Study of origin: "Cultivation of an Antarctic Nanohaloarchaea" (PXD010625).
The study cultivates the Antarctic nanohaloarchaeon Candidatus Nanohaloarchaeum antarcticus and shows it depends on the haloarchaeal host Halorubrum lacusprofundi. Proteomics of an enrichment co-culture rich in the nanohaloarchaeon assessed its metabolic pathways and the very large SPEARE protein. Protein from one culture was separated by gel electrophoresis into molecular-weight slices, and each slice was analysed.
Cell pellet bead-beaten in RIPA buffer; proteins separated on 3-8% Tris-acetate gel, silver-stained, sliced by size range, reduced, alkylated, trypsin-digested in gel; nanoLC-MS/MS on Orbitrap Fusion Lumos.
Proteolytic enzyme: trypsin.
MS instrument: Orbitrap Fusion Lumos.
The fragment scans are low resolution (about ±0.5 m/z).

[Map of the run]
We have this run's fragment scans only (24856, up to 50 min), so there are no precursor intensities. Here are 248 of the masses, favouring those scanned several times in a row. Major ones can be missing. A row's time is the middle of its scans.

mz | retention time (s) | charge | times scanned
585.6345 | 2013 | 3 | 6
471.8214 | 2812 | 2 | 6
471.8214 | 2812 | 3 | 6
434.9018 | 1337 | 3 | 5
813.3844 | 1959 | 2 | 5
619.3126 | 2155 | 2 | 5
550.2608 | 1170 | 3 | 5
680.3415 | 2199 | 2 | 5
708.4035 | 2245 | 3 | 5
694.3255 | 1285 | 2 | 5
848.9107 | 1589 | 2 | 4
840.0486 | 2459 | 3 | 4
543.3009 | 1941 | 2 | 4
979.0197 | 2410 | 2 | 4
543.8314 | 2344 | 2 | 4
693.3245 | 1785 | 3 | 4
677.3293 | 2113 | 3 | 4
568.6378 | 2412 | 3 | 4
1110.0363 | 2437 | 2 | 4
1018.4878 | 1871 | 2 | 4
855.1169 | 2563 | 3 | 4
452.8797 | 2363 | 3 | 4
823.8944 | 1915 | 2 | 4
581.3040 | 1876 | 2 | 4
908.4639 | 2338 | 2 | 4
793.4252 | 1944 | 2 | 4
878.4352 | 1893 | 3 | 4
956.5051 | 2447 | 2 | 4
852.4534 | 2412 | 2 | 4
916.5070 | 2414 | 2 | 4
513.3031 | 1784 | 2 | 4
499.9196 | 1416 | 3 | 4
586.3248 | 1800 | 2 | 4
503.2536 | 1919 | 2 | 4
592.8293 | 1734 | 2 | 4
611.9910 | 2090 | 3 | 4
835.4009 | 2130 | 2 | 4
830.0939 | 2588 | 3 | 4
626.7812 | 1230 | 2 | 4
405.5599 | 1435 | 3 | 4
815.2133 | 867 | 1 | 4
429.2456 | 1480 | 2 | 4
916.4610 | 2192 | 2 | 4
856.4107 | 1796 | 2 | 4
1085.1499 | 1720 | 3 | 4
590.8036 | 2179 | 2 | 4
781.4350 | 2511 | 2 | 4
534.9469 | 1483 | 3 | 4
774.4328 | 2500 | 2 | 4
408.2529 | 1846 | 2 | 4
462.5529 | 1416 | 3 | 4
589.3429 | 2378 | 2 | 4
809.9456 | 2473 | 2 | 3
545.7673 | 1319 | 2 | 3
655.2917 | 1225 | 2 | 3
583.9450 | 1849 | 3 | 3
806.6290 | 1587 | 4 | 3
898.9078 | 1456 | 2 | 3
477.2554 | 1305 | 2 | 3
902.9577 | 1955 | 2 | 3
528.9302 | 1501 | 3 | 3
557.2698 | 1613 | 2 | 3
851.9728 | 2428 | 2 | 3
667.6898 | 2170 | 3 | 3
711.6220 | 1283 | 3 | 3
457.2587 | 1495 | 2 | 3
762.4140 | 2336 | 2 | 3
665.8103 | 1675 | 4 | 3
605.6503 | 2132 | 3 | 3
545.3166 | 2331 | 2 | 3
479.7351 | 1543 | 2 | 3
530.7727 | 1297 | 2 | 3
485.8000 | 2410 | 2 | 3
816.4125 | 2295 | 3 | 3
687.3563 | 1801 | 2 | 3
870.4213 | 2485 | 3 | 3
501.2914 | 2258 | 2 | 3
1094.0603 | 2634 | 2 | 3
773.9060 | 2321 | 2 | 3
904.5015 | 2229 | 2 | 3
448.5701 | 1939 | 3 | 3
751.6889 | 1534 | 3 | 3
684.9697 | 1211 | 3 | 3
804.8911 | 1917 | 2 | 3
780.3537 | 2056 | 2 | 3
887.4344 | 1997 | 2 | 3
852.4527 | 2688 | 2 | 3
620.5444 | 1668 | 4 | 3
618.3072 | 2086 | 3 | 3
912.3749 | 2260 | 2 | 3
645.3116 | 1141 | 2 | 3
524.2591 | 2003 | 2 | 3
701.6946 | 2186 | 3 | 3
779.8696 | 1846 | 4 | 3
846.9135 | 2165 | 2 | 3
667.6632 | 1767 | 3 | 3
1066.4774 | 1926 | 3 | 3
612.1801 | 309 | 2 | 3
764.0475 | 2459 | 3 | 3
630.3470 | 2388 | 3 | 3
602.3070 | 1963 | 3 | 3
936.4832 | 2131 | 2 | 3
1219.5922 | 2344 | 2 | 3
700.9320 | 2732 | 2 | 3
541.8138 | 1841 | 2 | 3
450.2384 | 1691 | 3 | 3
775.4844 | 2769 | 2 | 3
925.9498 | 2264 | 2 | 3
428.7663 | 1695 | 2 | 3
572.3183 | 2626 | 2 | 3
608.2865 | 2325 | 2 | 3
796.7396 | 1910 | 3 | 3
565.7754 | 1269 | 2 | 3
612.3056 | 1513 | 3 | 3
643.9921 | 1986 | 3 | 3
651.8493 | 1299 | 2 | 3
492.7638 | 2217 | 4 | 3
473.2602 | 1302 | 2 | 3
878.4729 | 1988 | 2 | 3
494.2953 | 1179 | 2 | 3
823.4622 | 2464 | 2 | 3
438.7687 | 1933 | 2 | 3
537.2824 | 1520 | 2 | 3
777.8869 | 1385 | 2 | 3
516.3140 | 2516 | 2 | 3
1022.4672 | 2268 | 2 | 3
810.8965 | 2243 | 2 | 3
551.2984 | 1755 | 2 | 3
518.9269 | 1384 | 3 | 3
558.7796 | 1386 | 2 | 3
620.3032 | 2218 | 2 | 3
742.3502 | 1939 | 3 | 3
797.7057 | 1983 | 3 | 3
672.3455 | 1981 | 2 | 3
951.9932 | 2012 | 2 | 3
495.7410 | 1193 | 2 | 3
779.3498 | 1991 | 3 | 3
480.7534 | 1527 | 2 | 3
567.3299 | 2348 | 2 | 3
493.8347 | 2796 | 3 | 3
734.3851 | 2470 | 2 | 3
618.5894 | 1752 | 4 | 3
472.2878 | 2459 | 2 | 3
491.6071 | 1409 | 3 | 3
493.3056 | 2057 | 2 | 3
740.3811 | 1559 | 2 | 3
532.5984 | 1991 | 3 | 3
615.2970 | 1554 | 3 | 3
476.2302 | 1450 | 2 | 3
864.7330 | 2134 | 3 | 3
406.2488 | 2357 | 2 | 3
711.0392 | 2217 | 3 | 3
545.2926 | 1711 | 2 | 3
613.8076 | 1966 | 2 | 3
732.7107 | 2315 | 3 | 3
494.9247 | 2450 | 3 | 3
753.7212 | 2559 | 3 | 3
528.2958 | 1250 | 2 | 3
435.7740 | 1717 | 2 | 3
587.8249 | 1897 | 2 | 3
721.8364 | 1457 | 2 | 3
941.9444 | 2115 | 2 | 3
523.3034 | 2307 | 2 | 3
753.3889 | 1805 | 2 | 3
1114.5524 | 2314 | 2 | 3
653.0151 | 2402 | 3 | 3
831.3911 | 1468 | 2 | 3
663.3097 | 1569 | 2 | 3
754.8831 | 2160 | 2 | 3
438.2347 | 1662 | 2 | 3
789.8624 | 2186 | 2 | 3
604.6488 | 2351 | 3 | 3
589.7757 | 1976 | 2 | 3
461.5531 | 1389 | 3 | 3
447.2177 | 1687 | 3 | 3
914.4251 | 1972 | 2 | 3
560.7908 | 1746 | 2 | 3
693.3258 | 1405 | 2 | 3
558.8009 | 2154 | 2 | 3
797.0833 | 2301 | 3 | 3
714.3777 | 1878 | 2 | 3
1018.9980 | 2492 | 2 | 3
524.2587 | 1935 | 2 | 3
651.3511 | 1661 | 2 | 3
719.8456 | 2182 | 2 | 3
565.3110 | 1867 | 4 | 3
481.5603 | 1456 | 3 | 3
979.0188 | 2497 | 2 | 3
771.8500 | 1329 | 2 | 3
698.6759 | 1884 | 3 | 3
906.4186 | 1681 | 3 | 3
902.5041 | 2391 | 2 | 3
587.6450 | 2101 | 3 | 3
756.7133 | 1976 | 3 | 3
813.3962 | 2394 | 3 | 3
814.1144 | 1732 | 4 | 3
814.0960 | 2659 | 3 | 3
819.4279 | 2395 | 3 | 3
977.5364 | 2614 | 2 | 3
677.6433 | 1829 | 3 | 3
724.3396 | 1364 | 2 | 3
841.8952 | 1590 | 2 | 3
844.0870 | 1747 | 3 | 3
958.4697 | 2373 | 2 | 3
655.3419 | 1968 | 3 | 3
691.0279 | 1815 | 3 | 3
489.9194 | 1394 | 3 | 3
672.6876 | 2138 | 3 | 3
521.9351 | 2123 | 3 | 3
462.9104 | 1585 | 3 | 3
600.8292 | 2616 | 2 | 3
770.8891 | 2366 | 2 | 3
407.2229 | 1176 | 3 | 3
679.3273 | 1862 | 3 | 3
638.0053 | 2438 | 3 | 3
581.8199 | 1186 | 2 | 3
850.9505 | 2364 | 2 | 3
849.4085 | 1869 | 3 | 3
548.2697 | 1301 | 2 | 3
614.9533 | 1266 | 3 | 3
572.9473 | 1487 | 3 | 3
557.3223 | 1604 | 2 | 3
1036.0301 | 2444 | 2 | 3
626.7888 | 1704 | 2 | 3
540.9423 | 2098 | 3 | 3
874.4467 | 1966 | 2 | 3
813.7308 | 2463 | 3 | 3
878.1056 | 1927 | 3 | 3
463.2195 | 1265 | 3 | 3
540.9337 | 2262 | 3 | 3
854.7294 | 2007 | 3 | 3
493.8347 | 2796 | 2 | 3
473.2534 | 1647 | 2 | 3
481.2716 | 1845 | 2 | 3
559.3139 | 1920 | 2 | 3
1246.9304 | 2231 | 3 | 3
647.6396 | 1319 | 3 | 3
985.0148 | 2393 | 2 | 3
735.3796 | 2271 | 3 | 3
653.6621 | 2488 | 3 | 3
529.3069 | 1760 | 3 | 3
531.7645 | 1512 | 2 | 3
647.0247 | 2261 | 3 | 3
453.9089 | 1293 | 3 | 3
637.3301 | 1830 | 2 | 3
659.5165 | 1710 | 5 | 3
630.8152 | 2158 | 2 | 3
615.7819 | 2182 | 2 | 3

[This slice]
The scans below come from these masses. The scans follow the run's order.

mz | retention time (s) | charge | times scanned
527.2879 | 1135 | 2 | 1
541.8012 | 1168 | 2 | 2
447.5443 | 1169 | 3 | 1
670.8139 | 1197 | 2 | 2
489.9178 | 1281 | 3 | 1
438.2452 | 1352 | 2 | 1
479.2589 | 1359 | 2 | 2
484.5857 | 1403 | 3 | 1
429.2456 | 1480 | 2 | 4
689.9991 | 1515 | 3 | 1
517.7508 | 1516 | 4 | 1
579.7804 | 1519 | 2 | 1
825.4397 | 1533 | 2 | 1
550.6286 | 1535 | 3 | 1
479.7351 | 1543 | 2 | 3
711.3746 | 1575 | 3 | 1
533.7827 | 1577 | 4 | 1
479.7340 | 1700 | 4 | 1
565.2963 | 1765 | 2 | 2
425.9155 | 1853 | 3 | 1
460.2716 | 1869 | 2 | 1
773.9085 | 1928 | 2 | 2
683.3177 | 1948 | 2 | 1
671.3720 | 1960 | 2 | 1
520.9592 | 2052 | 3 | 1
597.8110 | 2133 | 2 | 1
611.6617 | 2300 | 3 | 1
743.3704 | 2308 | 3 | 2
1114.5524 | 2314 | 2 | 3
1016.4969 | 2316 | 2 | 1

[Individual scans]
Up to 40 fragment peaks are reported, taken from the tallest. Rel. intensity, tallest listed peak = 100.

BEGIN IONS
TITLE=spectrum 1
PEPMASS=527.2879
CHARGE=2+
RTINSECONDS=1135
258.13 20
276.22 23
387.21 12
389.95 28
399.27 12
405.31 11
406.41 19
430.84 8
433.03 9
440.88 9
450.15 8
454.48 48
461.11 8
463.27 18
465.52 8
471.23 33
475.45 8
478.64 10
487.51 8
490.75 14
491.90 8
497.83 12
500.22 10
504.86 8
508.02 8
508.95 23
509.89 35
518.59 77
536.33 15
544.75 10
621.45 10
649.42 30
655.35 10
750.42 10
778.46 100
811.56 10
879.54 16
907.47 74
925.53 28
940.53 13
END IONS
Suggested sequence: IERHLEEK
Probability: 99%
Marked peaks:
m/z 778.46: b6
m/z 518.59: parent-H2O++
m/z 907.47: b7
m/z 454.48: b7++
m/z 471.23: y7++
m/z 649.42: b5
m/z 389.95: b6++
m/z 276.22: y2
m/z 406.41: y6++
m/z 879.54: a7
m/z 536.33: b4
m/z 940.53: y7
m/z 399.27: b3
m/z 387.21: y3-H2O
m/z 405.31: y3
m/z 655.35: y5
m/z 811.56: y6
m/z 750.42: a6
m/z 621.45: a5

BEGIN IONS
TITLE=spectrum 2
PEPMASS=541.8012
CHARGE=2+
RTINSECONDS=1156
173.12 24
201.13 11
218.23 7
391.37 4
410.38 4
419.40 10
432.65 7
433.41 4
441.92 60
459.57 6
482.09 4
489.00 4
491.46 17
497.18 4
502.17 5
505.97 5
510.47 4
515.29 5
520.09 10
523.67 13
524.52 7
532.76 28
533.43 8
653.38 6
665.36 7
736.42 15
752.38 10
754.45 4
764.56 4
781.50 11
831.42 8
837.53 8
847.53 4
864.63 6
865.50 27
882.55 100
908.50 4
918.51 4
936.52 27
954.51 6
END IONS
Suggested sequence: TVTQH(+57.02)QLAK
Probability: 75%
Marked peaks:
m/z 882.55: y7
m/z 441.92: y7++
m/z 532.76: parent-H2O++
m/z 936.52: b8
m/z 865.50: b7
m/z 173.12: a2
m/z 491.46: y8++
m/z 781.50: y6
m/z 201.13: b2
m/z 752.38: b6
m/z 837.53: a7
m/z 218.23: y2
m/z 653.38: y5
m/z 864.63: y7-H2O
m/z 918.51: b8-H2O
m/z 908.50: a8
m/z 847.53: b7-H2O
m/z 391.37: y6++

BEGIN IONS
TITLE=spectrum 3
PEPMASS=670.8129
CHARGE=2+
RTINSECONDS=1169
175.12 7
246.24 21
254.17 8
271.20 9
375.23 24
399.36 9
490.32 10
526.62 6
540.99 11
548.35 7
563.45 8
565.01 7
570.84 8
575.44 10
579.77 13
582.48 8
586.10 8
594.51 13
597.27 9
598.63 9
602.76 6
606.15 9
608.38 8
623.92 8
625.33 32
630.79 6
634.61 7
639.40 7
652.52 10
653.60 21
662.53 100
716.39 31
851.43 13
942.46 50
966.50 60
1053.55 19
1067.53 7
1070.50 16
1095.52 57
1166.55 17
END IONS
Suggested sequence: NRQPEPEDEAR
Probability: 99%
Marked peaks:
m/z 966.50: b8
m/z 1095.52: b9
m/z 942.46: y8
m/z 625.33: b5
m/z 716.39: y6
m/z 375.23: y3
m/z 246.24: y2
m/z 1053.55: y9-NH3
m/z 1166.55: b10
m/z 1070.50: y9
m/z 851.43: b7
m/z 490.32: y4
m/z 399.36: b3
m/z 271.20: b2
m/z 608.38: b5-NH3
m/z 254.17: b2-NH3
m/z 175.12: y1
m/z 548.35: b9++
m/z 1067.53: a9

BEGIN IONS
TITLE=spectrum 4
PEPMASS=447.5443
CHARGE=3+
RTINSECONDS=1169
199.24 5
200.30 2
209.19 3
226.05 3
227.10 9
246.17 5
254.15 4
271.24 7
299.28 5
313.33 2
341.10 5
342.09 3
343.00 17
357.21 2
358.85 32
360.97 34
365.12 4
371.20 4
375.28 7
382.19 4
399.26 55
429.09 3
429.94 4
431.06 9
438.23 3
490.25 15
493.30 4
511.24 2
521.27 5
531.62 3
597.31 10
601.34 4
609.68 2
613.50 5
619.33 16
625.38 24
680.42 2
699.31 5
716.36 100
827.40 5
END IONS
The same neutral mass as scan 3, at another charge and at about the same time. The peaks in common include that scan's b2, b3, b5, y2, y3, y4 and y6.
Suggested sequence: NRQPEPEDEAR
Probability: 99%
Marked peaks:
m/z 716.36: y6
m/z 399.26: b3
m/z 358.85: y6++
m/z 625.38: b5
m/z 619.33: y5
m/z 490.25: y4
m/z 375.28: y3
m/z 271.24: b2
m/z 827.40: y7-H2O
m/z 246.17: y2
m/z 699.31: y6-NH3
m/z 601.34: y5-H2O
m/z 254.15: b2-NH3
m/z 371.20: a3
m/z 382.19: b3-NH3
m/z 313.33: b5++
m/z 357.21: y3-H2O

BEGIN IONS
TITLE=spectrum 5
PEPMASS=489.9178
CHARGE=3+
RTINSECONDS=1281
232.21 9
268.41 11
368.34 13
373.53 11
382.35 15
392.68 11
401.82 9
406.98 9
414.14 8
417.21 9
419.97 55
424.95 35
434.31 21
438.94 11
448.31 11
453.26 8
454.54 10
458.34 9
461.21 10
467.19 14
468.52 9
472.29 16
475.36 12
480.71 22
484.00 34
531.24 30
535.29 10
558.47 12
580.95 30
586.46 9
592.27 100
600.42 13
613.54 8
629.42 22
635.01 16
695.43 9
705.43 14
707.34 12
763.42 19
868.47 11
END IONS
Suggested sequence: KRPAM(+15.99)YIGSTDGR
Probability: 98%
Marked peaks:
m/z 592.27: y6 or y11++
m/z 484.00: parent-H2O+++
m/z 763.42: b6
m/z 382.35: b3
m/z 705.43: y7
m/z 600.42: b5
m/z 438.94: b7++
m/z 448.31: y4
m/z 868.47: y8
m/z 535.29: y5
m/z 458.34: b8-H2O++
m/z 232.21: y2

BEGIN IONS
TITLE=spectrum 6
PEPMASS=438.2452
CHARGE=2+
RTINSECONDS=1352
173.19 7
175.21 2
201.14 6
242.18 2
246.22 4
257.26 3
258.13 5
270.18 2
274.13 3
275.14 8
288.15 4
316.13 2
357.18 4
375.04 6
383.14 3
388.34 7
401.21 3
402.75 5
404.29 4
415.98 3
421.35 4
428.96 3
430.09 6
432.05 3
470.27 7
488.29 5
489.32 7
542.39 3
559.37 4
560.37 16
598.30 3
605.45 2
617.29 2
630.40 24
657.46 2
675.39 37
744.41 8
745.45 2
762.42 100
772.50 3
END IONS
Suggested sequence: ISDATLQK
Probability: 99%
Marked peaks:
m/z 762.42: y7
m/z 675.39: y6
m/z 560.37: y5
m/z 744.41: y7-H2O
m/z 275.14: y2
m/z 388.34: y3
m/z 173.19: a2
m/z 489.32: y4
m/z 470.27: b5-H2O
m/z 201.14: b2
m/z 258.13: y2-NH3
m/z 488.29: b5
m/z 288.15: a3
m/z 257.26: y2-H2O
m/z 542.39: y5-H2O
m/z 316.13: b3
m/z 657.46: y6-H2O

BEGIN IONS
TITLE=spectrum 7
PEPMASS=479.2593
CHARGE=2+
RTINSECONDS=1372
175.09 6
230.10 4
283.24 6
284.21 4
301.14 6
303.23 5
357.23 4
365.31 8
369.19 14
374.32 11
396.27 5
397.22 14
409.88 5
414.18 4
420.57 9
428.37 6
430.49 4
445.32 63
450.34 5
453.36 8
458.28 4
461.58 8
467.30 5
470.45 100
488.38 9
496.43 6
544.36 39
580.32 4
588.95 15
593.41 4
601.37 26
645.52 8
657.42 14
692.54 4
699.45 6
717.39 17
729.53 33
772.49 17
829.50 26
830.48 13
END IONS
Suggested sequence: QGDLVAAQR
Probability: 99%
Marked peaks:
m/z 470.45: parent-H2O++
m/z 445.32: y4
m/z 544.36: y5
m/z 829.50: y8
m/z 772.49: y7
m/z 657.42: y6
m/z 397.22: b4-NH3
m/z 830.48: y8 13C
m/z 374.32: y3
m/z 175.09: y1
m/z 283.24: b3-H2O
m/z 301.14: b3
m/z 303.23: y2
m/z 396.27: b4-H2O
m/z 357.23: y3-NH3
m/z 414.18: b4

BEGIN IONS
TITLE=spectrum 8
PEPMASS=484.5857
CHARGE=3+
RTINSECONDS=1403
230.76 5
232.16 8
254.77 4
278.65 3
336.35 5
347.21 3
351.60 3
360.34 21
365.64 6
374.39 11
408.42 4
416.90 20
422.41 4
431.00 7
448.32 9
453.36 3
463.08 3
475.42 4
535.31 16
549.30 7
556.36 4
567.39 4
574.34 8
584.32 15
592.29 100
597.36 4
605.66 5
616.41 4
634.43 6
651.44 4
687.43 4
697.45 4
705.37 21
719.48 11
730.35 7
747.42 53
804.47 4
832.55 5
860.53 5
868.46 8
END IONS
Relative to scan 5, this peptide measures about 16.00 Da lighter. Shared peaks include that scan's y2, y4, y5, y7 and y8. Shifted by that mass, divided by the ion's charge: scan 5's b6 to 747.42, b7++ to 431.00.
Suggested sequence: KRPAMYIGSTDGR
Probability: 99%
Marked peaks:
m/z 592.29: y6
m/z 747.42: b6
m/z 705.37: y7
m/z 535.31: y5
m/z 584.32: b5 or y11++
m/z 374.39: b6++
m/z 448.32: y4
m/z 232.16: y2
m/z 868.46: y8
m/z 730.35: b6-NH3
m/z 431.00: b7++
m/z 860.53: b7
m/z 567.39: b5-NH3
m/z 556.36: a5
m/z 347.21: y3
m/z 453.36: b4

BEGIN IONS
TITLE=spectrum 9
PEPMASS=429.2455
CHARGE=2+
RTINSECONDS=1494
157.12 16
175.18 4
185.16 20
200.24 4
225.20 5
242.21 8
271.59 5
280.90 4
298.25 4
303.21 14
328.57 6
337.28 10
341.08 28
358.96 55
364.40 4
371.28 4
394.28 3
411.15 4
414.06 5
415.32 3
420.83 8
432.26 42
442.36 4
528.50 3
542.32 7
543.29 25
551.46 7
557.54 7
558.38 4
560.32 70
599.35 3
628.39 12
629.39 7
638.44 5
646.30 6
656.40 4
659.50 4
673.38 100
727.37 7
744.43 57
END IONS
Suggested sequence: LALQEAGR
Probability: 99%
Marked peaks:
m/z 673.38: y6
m/z 560.32: y5
m/z 744.43: y7
m/z 432.26: y4
m/z 543.29: y5-NH3
m/z 185.16: b2
m/z 157.12: a2 or y1-H2O
m/z 303.21: y3
m/z 337.28: y6++
m/z 727.37: y7-NH3
m/z 542.32: y5-H2O
m/z 175.18: y1
m/z 656.40: y6-NH3
m/z 298.25: b3

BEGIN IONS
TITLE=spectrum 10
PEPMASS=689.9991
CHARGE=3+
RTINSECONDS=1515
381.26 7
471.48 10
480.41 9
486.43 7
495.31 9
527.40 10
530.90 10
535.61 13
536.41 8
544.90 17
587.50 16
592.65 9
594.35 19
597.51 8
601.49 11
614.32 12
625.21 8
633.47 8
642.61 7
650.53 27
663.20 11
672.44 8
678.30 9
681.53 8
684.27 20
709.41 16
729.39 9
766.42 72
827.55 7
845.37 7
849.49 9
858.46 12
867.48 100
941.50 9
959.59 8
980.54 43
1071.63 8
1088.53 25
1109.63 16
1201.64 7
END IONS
Suggested sequence: DKKNQDETELTGDVNYAK
Probability: 99%
Marked peaks:
m/z 867.48: y8
m/z 766.42: y7
m/z 980.54: y9
m/z 1088.53: b9
m/z 684.27: parent-H2O+++
m/z 594.35: y5
m/z 544.90: b9++
m/z 1109.63: y10
m/z 709.41: y6
m/z 614.32: b5
m/z 858.46: b7
m/z 601.49: b10++
m/z 729.39: b6
m/z 495.31: y4
m/z 941.50: b8-H2O
m/z 480.41: b8++
m/z 959.59: b8
m/z 486.43: b4
m/z 381.26: y3
m/z 1201.64: b10

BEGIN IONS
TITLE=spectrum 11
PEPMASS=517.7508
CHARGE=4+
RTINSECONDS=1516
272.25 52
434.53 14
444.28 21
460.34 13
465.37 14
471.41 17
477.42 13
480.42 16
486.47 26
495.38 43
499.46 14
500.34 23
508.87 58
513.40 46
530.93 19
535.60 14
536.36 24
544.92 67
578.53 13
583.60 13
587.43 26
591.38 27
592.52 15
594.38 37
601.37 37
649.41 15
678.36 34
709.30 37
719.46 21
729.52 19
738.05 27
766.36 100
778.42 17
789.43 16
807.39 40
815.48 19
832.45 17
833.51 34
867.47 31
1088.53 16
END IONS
Same neutral mass as scan 10, at another charge and at about the same time. The peaks in common include that scan's b9, b9++, b10++, y4, y5, y6, y7 and y8.
Suggested sequence: DKKNQDETELTGDVNYAK
Probability: 99%
Marked peaks:
m/z 766.36: y7
m/z 544.92: b9++
m/z 513.40: parent-H2O++++
m/z 495.38: y4
m/z 594.38: y5
m/z 709.30: y6
m/z 601.37: b10++
m/z 867.47: y8
m/z 738.05: b13++
m/z 486.47: b4 or b13-H2O+++
m/z 778.42: b14-H2O++
m/z 1088.53: b9
m/z 480.42: b8++
m/z 434.53: y8++

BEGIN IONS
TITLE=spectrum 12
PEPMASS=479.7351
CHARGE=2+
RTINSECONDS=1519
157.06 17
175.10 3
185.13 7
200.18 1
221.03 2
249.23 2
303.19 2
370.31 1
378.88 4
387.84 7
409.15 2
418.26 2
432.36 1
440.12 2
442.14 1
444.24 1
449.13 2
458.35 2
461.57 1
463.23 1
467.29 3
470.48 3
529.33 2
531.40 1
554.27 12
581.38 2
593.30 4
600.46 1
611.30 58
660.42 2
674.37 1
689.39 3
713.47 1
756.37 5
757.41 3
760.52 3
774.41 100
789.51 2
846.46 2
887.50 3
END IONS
Suggested sequence: ALYGSYER
Probability: 99%
Marked peaks:
m/z 774.41: y6
m/z 611.30: y5
m/z 157.06: a2 or y1-H2O
m/z 554.27: y4
m/z 387.84: y6++
m/z 185.13: b2
m/z 593.30: y5-H2O
m/z 467.29: y3
m/z 175.10: y1
m/z 887.50: y7

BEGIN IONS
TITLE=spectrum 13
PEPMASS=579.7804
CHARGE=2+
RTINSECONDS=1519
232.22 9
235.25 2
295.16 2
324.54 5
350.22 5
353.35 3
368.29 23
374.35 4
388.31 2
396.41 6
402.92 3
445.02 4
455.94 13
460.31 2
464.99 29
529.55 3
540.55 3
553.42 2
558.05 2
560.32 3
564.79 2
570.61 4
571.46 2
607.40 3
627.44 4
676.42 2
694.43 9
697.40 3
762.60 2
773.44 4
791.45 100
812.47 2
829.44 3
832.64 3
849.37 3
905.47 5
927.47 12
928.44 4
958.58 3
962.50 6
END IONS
Suggested sequence: TEHPSFIDGR
Probability: 99%
Marked peaks:
m/z 791.45: y7
m/z 464.99: y8++
m/z 368.29: b3
m/z 455.94: y8-H2O++
m/z 927.47: b8
m/z 232.22: y2
m/z 694.43: y6
m/z 396.41: y7++
m/z 350.22: b3-H2O
m/z 773.44: y7-H2O
m/z 607.40: y5
m/z 676.42: y6-H2O
m/z 812.47: b7
m/z 460.31: y4

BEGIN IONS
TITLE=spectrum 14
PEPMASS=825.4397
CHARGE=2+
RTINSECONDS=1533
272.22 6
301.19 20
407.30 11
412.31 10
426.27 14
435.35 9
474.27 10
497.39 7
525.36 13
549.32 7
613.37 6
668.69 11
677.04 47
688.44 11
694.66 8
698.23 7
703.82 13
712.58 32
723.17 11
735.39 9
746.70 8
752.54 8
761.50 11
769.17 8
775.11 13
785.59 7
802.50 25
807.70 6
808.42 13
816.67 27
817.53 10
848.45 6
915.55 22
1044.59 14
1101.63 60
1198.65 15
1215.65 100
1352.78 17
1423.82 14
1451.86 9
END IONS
Suggested sequence: LLAHNGEINTIQGNR
Probability: 99%
Marked peaks:
m/z 1215.65: y11
m/z 1101.63: y10
m/z 677.04: y12++
m/z 712.58: y13++
m/z 816.67: parent-H2O++
m/z 802.50: y7
m/z 915.55: y8
m/z 1352.78: y12
m/z 1198.65: y11-NH3
m/z 1423.82: y13
m/z 1044.59: y9
m/z 688.44: y6
m/z 407.30: a4
m/z 474.27: y4
m/z 435.35: b4
m/z 735.39: b7
m/z 769.17: y14++
m/z 785.59: y7-NH3
m/z 549.32: b5
m/z 272.22: y2-NH3
m/z 848.45: b8

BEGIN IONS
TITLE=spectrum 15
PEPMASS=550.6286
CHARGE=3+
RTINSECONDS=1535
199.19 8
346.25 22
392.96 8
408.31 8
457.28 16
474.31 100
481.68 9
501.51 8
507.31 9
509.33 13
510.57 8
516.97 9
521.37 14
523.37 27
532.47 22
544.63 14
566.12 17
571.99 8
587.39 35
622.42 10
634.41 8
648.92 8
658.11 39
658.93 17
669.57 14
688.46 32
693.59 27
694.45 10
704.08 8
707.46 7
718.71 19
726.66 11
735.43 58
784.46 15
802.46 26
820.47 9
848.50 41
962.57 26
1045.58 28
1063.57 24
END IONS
The same neutral mass as scan 14, in a different charge state and at about the same time. Shared peaks include that scan's b7, b8, y4, y6 and y7.
Suggested sequence: LLAHNGEINTIQGNR
Probability: 90%
Marked peaks:
m/z 474.31: y4
m/z 735.43: b7
m/z 848.50: b8
m/z 587.39: y5
m/z 688.46: y6
m/z 1045.58: b10-H2O
m/z 802.46: y7
m/z 962.57: b9
m/z 1063.57: b10
m/z 346.25: y3
m/z 532.47: b10++
m/z 457.28: y4-NH3
m/z 784.46: y7-H2O
m/z 521.37: a5
m/z 544.63: parent-H2O+++
m/z 481.68: b9++
m/z 392.96: y7-H2O++
m/z 199.19: a2
m/z 707.46: a7

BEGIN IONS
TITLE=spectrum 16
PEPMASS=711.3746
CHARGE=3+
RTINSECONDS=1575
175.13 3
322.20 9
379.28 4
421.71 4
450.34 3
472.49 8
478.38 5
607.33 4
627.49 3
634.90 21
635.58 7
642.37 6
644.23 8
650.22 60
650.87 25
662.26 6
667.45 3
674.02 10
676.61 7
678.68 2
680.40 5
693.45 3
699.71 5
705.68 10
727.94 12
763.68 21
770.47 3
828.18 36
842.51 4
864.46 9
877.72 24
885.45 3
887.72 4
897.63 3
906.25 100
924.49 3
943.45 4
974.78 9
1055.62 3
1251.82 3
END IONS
Suggested sequence: LAHGVEAGEPVETPTVVRDR
Probability: 99%
Marked peaks:
m/z 906.25: y17++
m/z 650.22: y18+++
m/z 828.18: y15++
m/z 877.72: y16++
m/z 634.90: y11++
m/z 763.68: y14++
m/z 727.94: y13++
m/z 705.68: parent-H2O+++
m/z 674.02: y19+++
m/z 974.78: y18++
m/z 864.46: b9
m/z 322.20: b3
m/z 472.49: y8++ or b10-H2O++
m/z 699.71: y12++
m/z 478.38: b5
m/z 379.28: b4
m/z 421.71: y7++
m/z 842.51: y7
m/z 607.33: b6
m/z 1055.62: y9-NH3
m/z 175.13: y1
m/z 450.34: a5

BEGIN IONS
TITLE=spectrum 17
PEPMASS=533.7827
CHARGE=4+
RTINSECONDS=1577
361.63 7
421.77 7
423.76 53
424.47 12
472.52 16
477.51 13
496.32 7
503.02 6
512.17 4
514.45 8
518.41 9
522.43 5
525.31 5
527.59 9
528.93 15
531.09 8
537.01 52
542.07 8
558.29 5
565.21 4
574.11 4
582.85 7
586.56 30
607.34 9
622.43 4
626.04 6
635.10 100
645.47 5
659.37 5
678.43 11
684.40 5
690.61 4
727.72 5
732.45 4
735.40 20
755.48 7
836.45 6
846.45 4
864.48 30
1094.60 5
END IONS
The same neutral mass as scan 16, in a different charge state and at about the same time. Recurring here: that scan's b6, b9, y7++ and y11++.
Suggested sequence: LAHGVEAGEPVETPTVVRDR
Probability: 90%
Marked peaks:
m/z 635.10: y11++
m/z 423.76: y11+++
m/z 537.01: y9++
m/z 586.56: y10++
m/z 864.48: b9
m/z 735.40: b8
m/z 472.52: y8++ or b10-H2O++
m/z 678.43: b7
m/z 607.34: b6
m/z 531.09: b11++
m/z 421.77: y7++
m/z 836.45: a9
m/z 846.45: b9-H2O

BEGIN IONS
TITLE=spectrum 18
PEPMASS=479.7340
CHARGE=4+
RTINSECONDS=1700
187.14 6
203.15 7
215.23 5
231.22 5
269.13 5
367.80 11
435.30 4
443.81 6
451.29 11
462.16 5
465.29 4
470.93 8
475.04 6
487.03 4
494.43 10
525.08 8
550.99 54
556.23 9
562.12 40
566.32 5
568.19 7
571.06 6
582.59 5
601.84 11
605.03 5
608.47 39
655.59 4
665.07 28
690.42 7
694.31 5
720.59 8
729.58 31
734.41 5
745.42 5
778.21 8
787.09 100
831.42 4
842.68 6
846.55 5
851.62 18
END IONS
Suggested sequence: LTEDELDIRHQDFER
Probability: 99%
Marked peaks:
m/z 787.09: y12++
m/z 550.99: y8++
m/z 608.47: y9++
m/z 729.58: y11++
m/z 665.07: y10++
m/z 851.62: y13++
m/z 367.80: y8+++
m/z 451.29: y3
m/z 601.84: y14+++
m/z 494.43: y7++
m/z 778.21: y12-H2O++ or y12-NH3++
m/z 720.59: y11-H2O++
m/z 187.14: a2
m/z 566.32: y4
m/z 694.31: y5
m/z 215.23: b2
m/z 831.42: y6
m/z 465.29: b8++

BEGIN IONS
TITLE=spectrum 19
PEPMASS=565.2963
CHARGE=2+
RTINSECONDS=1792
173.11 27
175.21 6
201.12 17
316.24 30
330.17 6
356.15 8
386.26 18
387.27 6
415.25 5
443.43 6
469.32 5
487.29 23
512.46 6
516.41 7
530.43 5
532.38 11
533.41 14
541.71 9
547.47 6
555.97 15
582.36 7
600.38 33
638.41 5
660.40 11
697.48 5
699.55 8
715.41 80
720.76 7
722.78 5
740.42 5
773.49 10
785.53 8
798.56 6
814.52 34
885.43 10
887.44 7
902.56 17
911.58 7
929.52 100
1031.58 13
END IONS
Suggested sequence: SLDVDLTPNR
Probability: 99%
Marked peaks:
m/z 929.52: y8
m/z 715.41: y6
m/z 814.52: y7
m/z 600.38: y5
m/z 316.24: b3
m/z 173.11: a2
m/z 487.29: y4
m/z 386.26: y3
m/z 201.12: b2
m/z 582.36: y5-H2O
m/z 911.58: y8-H2O
m/z 175.21: y1
m/z 469.32: y4-H2O
m/z 697.48: y6-H2O
m/z 530.43: b5
m/z 415.25: b4

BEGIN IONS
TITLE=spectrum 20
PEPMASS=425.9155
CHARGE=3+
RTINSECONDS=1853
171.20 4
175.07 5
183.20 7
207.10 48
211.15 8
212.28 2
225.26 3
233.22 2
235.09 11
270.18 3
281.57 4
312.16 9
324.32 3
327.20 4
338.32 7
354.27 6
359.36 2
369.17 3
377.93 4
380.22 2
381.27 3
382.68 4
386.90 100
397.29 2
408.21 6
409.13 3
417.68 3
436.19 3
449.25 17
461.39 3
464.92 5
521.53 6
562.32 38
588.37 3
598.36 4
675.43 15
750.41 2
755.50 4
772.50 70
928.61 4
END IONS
Suggested sequence: SFLGVPIIHHR
Probability: 99%
Marked peaks:
m/z 386.90: y6++
m/z 772.50: y6
m/z 207.10: a2
m/z 562.32: y4
m/z 449.25: y3
m/z 675.43: y5
m/z 235.09: b2
m/z 312.16: y2
m/z 338.32: y5++
m/z 521.53: y9++
m/z 464.92: y8++
m/z 175.07: y1
m/z 928.61: y8
m/z 436.19: y7++
m/z 225.26: y3++

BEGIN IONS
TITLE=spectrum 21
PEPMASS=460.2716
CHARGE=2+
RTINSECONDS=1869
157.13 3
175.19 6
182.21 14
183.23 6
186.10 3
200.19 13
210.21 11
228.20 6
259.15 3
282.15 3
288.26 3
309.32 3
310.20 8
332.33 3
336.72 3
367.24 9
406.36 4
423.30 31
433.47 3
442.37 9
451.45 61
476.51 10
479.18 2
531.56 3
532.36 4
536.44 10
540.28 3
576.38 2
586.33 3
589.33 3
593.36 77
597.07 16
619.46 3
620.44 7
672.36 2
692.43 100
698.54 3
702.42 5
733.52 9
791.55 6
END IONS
Suggested sequence: QVVGIFTR
Probability: 99%
Marked peaks:
m/z 692.43: y6
m/z 593.36: y5
m/z 451.45: parent-H2O++
m/z 423.30: y3
m/z 200.19: a2
m/z 210.21: b2-H2O
m/z 536.44: y4
m/z 367.24: b4-NH3
m/z 310.20: b3-NH3
m/z 175.19: y1
m/z 228.20: b2
m/z 791.55: y7
m/z 406.36: y3-NH3
m/z 157.13: y1-H2O
m/z 309.32: b3-H2O
m/z 259.15: y2-NH3
m/z 576.38: y5-NH3

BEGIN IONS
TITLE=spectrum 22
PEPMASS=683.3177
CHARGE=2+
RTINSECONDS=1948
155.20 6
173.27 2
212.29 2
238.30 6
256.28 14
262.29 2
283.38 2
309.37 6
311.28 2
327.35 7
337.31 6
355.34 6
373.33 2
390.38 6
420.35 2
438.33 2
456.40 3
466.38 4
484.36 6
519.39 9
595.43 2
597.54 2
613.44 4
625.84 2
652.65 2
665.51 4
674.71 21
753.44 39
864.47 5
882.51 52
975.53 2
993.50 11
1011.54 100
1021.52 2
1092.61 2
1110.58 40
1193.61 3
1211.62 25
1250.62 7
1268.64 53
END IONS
Suggested sequence: PGTVEEAYEQSR
Probability: 99%
Marked peaks:
m/z 1011.54: y8
m/z 1268.64: y11
m/z 882.51: y7
m/z 1110.58: y9
m/z 753.44: y6
m/z 1211.62: y10
m/z 674.71: parent-H2O++
m/z 256.28: b3
m/z 993.50: y8-H2O
m/z 519.39: y4
m/z 327.35: a4
m/z 1250.62: y11-H2O
m/z 337.31: b4-H2O
m/z 484.36: b5
m/z 155.20: b2
m/z 390.38: y3
m/z 355.34: b4
m/z 238.30: b3-H2O
m/z 864.47: y7-H2O
m/z 665.51: y5-NH3
m/z 466.38: b5-H2O
m/z 613.44: b6
m/z 1193.61: y10-H2O
m/z 456.40: a5
m/z 595.43: b6-H2O
m/z 262.29: y2
m/z 1092.61: y9-H2O
m/z 373.33: y3-NH3

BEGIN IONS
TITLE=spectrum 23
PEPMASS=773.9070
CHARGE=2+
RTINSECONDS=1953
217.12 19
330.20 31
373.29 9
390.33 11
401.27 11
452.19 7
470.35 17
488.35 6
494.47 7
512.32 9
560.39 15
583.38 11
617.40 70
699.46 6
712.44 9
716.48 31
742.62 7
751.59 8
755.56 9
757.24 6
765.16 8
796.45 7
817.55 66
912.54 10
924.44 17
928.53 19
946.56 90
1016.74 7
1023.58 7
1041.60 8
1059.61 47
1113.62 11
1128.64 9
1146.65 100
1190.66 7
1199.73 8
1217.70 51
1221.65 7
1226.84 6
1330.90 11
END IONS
Suggested sequence: SELASLETVGGISQR
Probability: 99%
Marked peaks:
m/z 1146.65: y11
m/z 946.56: y9
m/z 617.40: y6
m/z 817.55: y8
m/z 1217.70: y12
m/z 1059.61: y10
m/z 330.20: b3
m/z 716.48: y7
m/z 217.12: b2
m/z 928.53: y9-H2O
m/z 470.35: b5-H2O
m/z 560.39: y5
m/z 390.33: y3
m/z 583.38: b6-H2O
m/z 401.27: b4
m/z 1330.90: y13
m/z 912.54: b9-H2O
m/z 1128.64: y11-H2O
m/z 373.29: a4
m/z 712.44: b7-H2O
m/z 765.16: parent-H2O++
m/z 1199.73: y12-H2O
m/z 1041.60: y10-H2O
m/z 488.35: b5
m/z 1226.84: b13-H2O
m/z 699.46: y7-NH3

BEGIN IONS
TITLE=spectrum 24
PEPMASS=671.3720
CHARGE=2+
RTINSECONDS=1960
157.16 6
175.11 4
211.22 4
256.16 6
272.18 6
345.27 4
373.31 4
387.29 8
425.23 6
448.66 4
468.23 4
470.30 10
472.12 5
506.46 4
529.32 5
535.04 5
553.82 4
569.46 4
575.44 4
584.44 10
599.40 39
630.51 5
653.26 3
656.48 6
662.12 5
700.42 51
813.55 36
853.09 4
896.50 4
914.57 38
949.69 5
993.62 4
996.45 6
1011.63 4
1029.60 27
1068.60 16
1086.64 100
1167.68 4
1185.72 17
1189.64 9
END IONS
Suggested sequence: GVVGDTLTPDIVR
Probability: 99%
Marked peaks:
m/z 1086.64: y10
m/z 700.42: y6
m/z 599.40: y5
m/z 914.57: y8
m/z 813.55: y7
m/z 1029.60: y9
m/z 1185.72: y11
m/z 1068.60: b11
m/z 584.44: y11-H2O++
m/z 387.29: y3
m/z 256.16: b3
m/z 529.32: b6
m/z 175.11: y1
m/z 1011.63: y9-H2O
m/z 506.46: y9-H2O++
m/z 896.50: y8-H2O

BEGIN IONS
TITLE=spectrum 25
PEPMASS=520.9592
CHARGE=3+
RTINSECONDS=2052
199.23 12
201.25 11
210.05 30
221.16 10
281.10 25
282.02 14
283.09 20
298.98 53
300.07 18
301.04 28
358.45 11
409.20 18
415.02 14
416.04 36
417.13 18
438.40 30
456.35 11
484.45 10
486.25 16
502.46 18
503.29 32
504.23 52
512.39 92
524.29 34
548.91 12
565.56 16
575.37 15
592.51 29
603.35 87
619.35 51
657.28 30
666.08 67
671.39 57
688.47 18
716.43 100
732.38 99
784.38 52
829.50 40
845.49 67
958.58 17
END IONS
Suggested sequence: RPYSVLLLDEVEK
Probability: 99%
Marked peaks:
m/z 716.43: b6
m/z 732.38: y6
m/z 603.35: b5
m/z 845.49: y7
m/z 504.23: y4 or b4
m/z 619.35: y5
m/z 829.50: b7
m/z 958.58: y8
m/z 486.25: b4-H2O or y4-H2O
m/z 575.37: a5

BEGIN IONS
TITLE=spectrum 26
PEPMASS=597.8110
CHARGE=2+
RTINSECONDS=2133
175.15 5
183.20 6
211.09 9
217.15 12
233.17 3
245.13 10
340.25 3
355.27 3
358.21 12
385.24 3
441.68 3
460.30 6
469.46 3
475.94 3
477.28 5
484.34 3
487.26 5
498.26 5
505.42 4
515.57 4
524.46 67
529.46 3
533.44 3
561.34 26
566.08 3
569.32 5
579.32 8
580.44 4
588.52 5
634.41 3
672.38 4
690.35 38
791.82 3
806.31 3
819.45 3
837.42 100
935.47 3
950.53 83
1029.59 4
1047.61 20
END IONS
Suggested sequence: FPLFETAVDR
Probability: 99%
Marked peaks:
m/z 837.42: y7
m/z 950.53: y8
m/z 524.46: y9++
m/z 690.35: y6
m/z 561.34: y5
m/z 1047.61: y9
m/z 358.21: b3
m/z 217.15: a2
m/z 245.13: b2
m/z 460.30: y4
m/z 487.26: b4-H2O
m/z 477.28: a4
m/z 175.15: y1
m/z 505.42: b4
m/z 1029.59: y9-H2O
m/z 672.38: y6-H2O
m/z 475.94: y8++
m/z 634.41: b5
m/z 340.25: b3-H2O
m/z 819.45: y7-H2O
m/z 806.31: b7

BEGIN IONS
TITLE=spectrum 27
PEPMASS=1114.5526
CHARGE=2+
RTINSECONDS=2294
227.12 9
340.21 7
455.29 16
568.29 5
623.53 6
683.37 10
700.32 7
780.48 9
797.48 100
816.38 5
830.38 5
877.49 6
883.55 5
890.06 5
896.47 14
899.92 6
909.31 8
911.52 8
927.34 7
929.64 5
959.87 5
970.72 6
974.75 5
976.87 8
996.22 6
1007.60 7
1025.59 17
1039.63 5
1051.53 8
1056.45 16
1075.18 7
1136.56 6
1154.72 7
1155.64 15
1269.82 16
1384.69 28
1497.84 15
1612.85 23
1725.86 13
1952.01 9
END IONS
Suggested sequence: YLPEIDLDDEEVPPSLIDR
Probability: 99%
Marked peaks:
m/z 797.48: y7
m/z 1384.69: y12
m/z 1612.85: y14
m/z 1025.59: y9
m/z 1269.82: y11
m/z 1056.45: b9-H2O
m/z 1497.84: y13
m/z 896.47: y8
m/z 1725.86: y15
m/z 683.37: y6-NH3
m/z 1952.01: y17
m/z 780.48: y7-NH3
m/z 1154.72: y10
m/z 1007.60: y9-H2O
m/z 700.32: y6
m/z 1136.56: y10-H2O
m/z 816.38: a7

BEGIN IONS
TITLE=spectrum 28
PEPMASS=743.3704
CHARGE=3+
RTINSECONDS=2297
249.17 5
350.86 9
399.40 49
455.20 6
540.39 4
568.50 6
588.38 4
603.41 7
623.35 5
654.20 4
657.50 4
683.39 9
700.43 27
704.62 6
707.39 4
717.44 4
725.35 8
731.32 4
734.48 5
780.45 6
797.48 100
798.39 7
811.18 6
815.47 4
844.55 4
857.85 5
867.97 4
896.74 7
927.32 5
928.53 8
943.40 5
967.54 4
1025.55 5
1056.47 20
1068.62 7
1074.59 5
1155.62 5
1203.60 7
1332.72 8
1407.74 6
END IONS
Same neutral mass as scan 27, in a different charge state and at about the same time. Recurring here: scan 27's y6, y7 and y9.
Suggested sequence: YLPEIDLDDEEVPPSLIDR
Probability: 90%
Marked peaks:
m/z 797.48: y7
m/z 399.40: y7++
m/z 700.43: y6
m/z 1056.47: b9-H2O
m/z 350.86: y6++
m/z 683.39: y6-NH3
m/z 1332.72: b11
m/z 1203.60: b10
m/z 798.39: y7 13C
m/z 603.41: y5
m/z 780.45: y7-NH3
m/z 1025.55: y9
m/z 1074.59: b9
m/z 249.17: a2
m/z 844.55: b7
m/z 967.54: y17-H2O++
m/z 731.32: b6
m/z 707.39: b12-H2O++
m/z 588.38: a5

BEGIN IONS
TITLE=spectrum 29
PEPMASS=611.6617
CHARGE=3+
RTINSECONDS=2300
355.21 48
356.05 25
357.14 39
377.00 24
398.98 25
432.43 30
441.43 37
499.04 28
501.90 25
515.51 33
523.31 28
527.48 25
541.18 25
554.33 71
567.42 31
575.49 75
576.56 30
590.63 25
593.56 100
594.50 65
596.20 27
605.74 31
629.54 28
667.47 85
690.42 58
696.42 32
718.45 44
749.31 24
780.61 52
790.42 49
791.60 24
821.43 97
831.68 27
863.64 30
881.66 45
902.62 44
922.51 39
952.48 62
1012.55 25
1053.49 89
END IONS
Suggested sequence: RVVAQLLTMMDGLETR
Probability: 99%
Marked peaks:
m/z 821.43: y7
m/z 1053.49: y9
m/z 667.47: b6
m/z 575.49: y5
m/z 554.33: b5
m/z 952.48: y8
m/z 690.42: y6
m/z 780.61: b7
m/z 355.21: b3
m/z 881.66: b8
m/z 441.43: b8++
m/z 605.74: parent-H2O+++
m/z 432.43: b8-H2O++
m/z 863.64: b8-H2O
m/z 576.56: y5 13C
m/z 527.48: y9++
m/z 1012.55: b9

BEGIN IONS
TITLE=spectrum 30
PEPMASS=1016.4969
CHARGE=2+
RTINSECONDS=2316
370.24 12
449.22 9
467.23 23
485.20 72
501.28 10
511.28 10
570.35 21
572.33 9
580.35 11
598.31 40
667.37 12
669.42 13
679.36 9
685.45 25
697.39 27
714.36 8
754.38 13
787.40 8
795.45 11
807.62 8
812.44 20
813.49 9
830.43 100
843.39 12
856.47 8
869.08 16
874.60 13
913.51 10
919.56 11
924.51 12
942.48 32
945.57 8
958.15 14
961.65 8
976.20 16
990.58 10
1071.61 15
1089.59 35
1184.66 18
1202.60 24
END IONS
Suggested sequence: VASADQLQEFIPAGGSDIVD
Probability: 90%
Marked peaks:
m/z 830.43: y9
m/z 1089.59: b10
m/z 942.48: b9
m/z 685.45: b7
m/z 1202.60: b11
m/z 812.44: y9-H2O
m/z 1184.66: b11-H2O
m/z 1071.61: b10-H2O
m/z 924.51: b9-H2O
m/z 667.37: b7-H2O
m/z 795.45: b8-H2O
m/z 572.33: b6

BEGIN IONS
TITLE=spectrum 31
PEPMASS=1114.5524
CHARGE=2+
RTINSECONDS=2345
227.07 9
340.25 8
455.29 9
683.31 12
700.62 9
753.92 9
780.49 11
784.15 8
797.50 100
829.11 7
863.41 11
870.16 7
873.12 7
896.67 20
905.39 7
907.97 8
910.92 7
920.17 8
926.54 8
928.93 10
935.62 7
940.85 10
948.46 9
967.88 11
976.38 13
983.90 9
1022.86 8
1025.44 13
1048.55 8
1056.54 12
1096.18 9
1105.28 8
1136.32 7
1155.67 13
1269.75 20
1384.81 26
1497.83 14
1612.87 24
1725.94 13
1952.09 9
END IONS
The same precursor as scan 27. Recurring here: scan 27's y7, y8, y11, y12, y13, y14, y15 and y17.
Suggested sequence: YLPEIDLDDEEVPPSLIDR
Probability: 99%
Marked peaks:
m/z 797.50: y7
m/z 1384.81: y12
m/z 1612.87: y14
m/z 896.67: y8
m/z 1269.75: y11
m/z 1497.83: y13
m/z 1725.94: y15
m/z 976.38: y17++
m/z 1056.54: b9-H2O
m/z 863.41: y15++
m/z 780.49: y7-NH3
m/z 1952.09: y17
m/z 700.62: y6

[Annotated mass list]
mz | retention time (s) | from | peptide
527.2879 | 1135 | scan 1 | IERHLEEK
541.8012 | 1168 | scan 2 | TVTQH(+57.02)QLAK (uncertain)
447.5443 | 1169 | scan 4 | NRQPEPEDEAR
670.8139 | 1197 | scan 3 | NRQPEPEDEAR
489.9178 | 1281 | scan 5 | KRPAM(+15.99)YIGSTDGR
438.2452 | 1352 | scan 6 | ISDATLQK
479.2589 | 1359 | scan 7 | QGDLVAAQR
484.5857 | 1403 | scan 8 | KRPAMYIGSTDGR
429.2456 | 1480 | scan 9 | LALQEAGR
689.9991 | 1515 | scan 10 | DKKNQDETELTGDVNYAK
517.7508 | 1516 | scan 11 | DKKNQDETELTGDVNYAK
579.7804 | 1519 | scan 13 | TEHPSFIDGR
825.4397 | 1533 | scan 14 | LLAHNGEINTIQGNR
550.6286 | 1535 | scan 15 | LLAHNGEINTIQGNR
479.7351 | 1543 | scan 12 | ALYGSYER
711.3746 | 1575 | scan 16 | LAHGVEAGEPVETPTVVRDR
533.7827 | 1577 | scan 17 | LAHGVEAGEPVETPTVVRDR
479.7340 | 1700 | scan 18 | LTEDELDIRHQDFER
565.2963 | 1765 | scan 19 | SLDVDLTPNR
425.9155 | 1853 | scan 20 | SFLGVPIIHHR
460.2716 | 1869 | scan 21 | QVVGIFTR
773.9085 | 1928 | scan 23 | SELASLETVGGISQR
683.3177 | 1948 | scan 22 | PGTVEEAYEQSR
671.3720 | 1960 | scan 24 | GVVGDTLTPDIVR
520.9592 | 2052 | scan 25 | RPYSVLLLDEVEK
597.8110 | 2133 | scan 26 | FPLFETAVDR
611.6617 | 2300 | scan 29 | RVVAQLLTMMDGLETR
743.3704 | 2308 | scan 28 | YLPEIDLDDEEVPPSLIDR
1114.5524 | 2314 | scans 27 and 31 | YLPEIDLDDEEVPPSLIDR
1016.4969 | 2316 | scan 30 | VASADQLQEFIPAGGSDIVD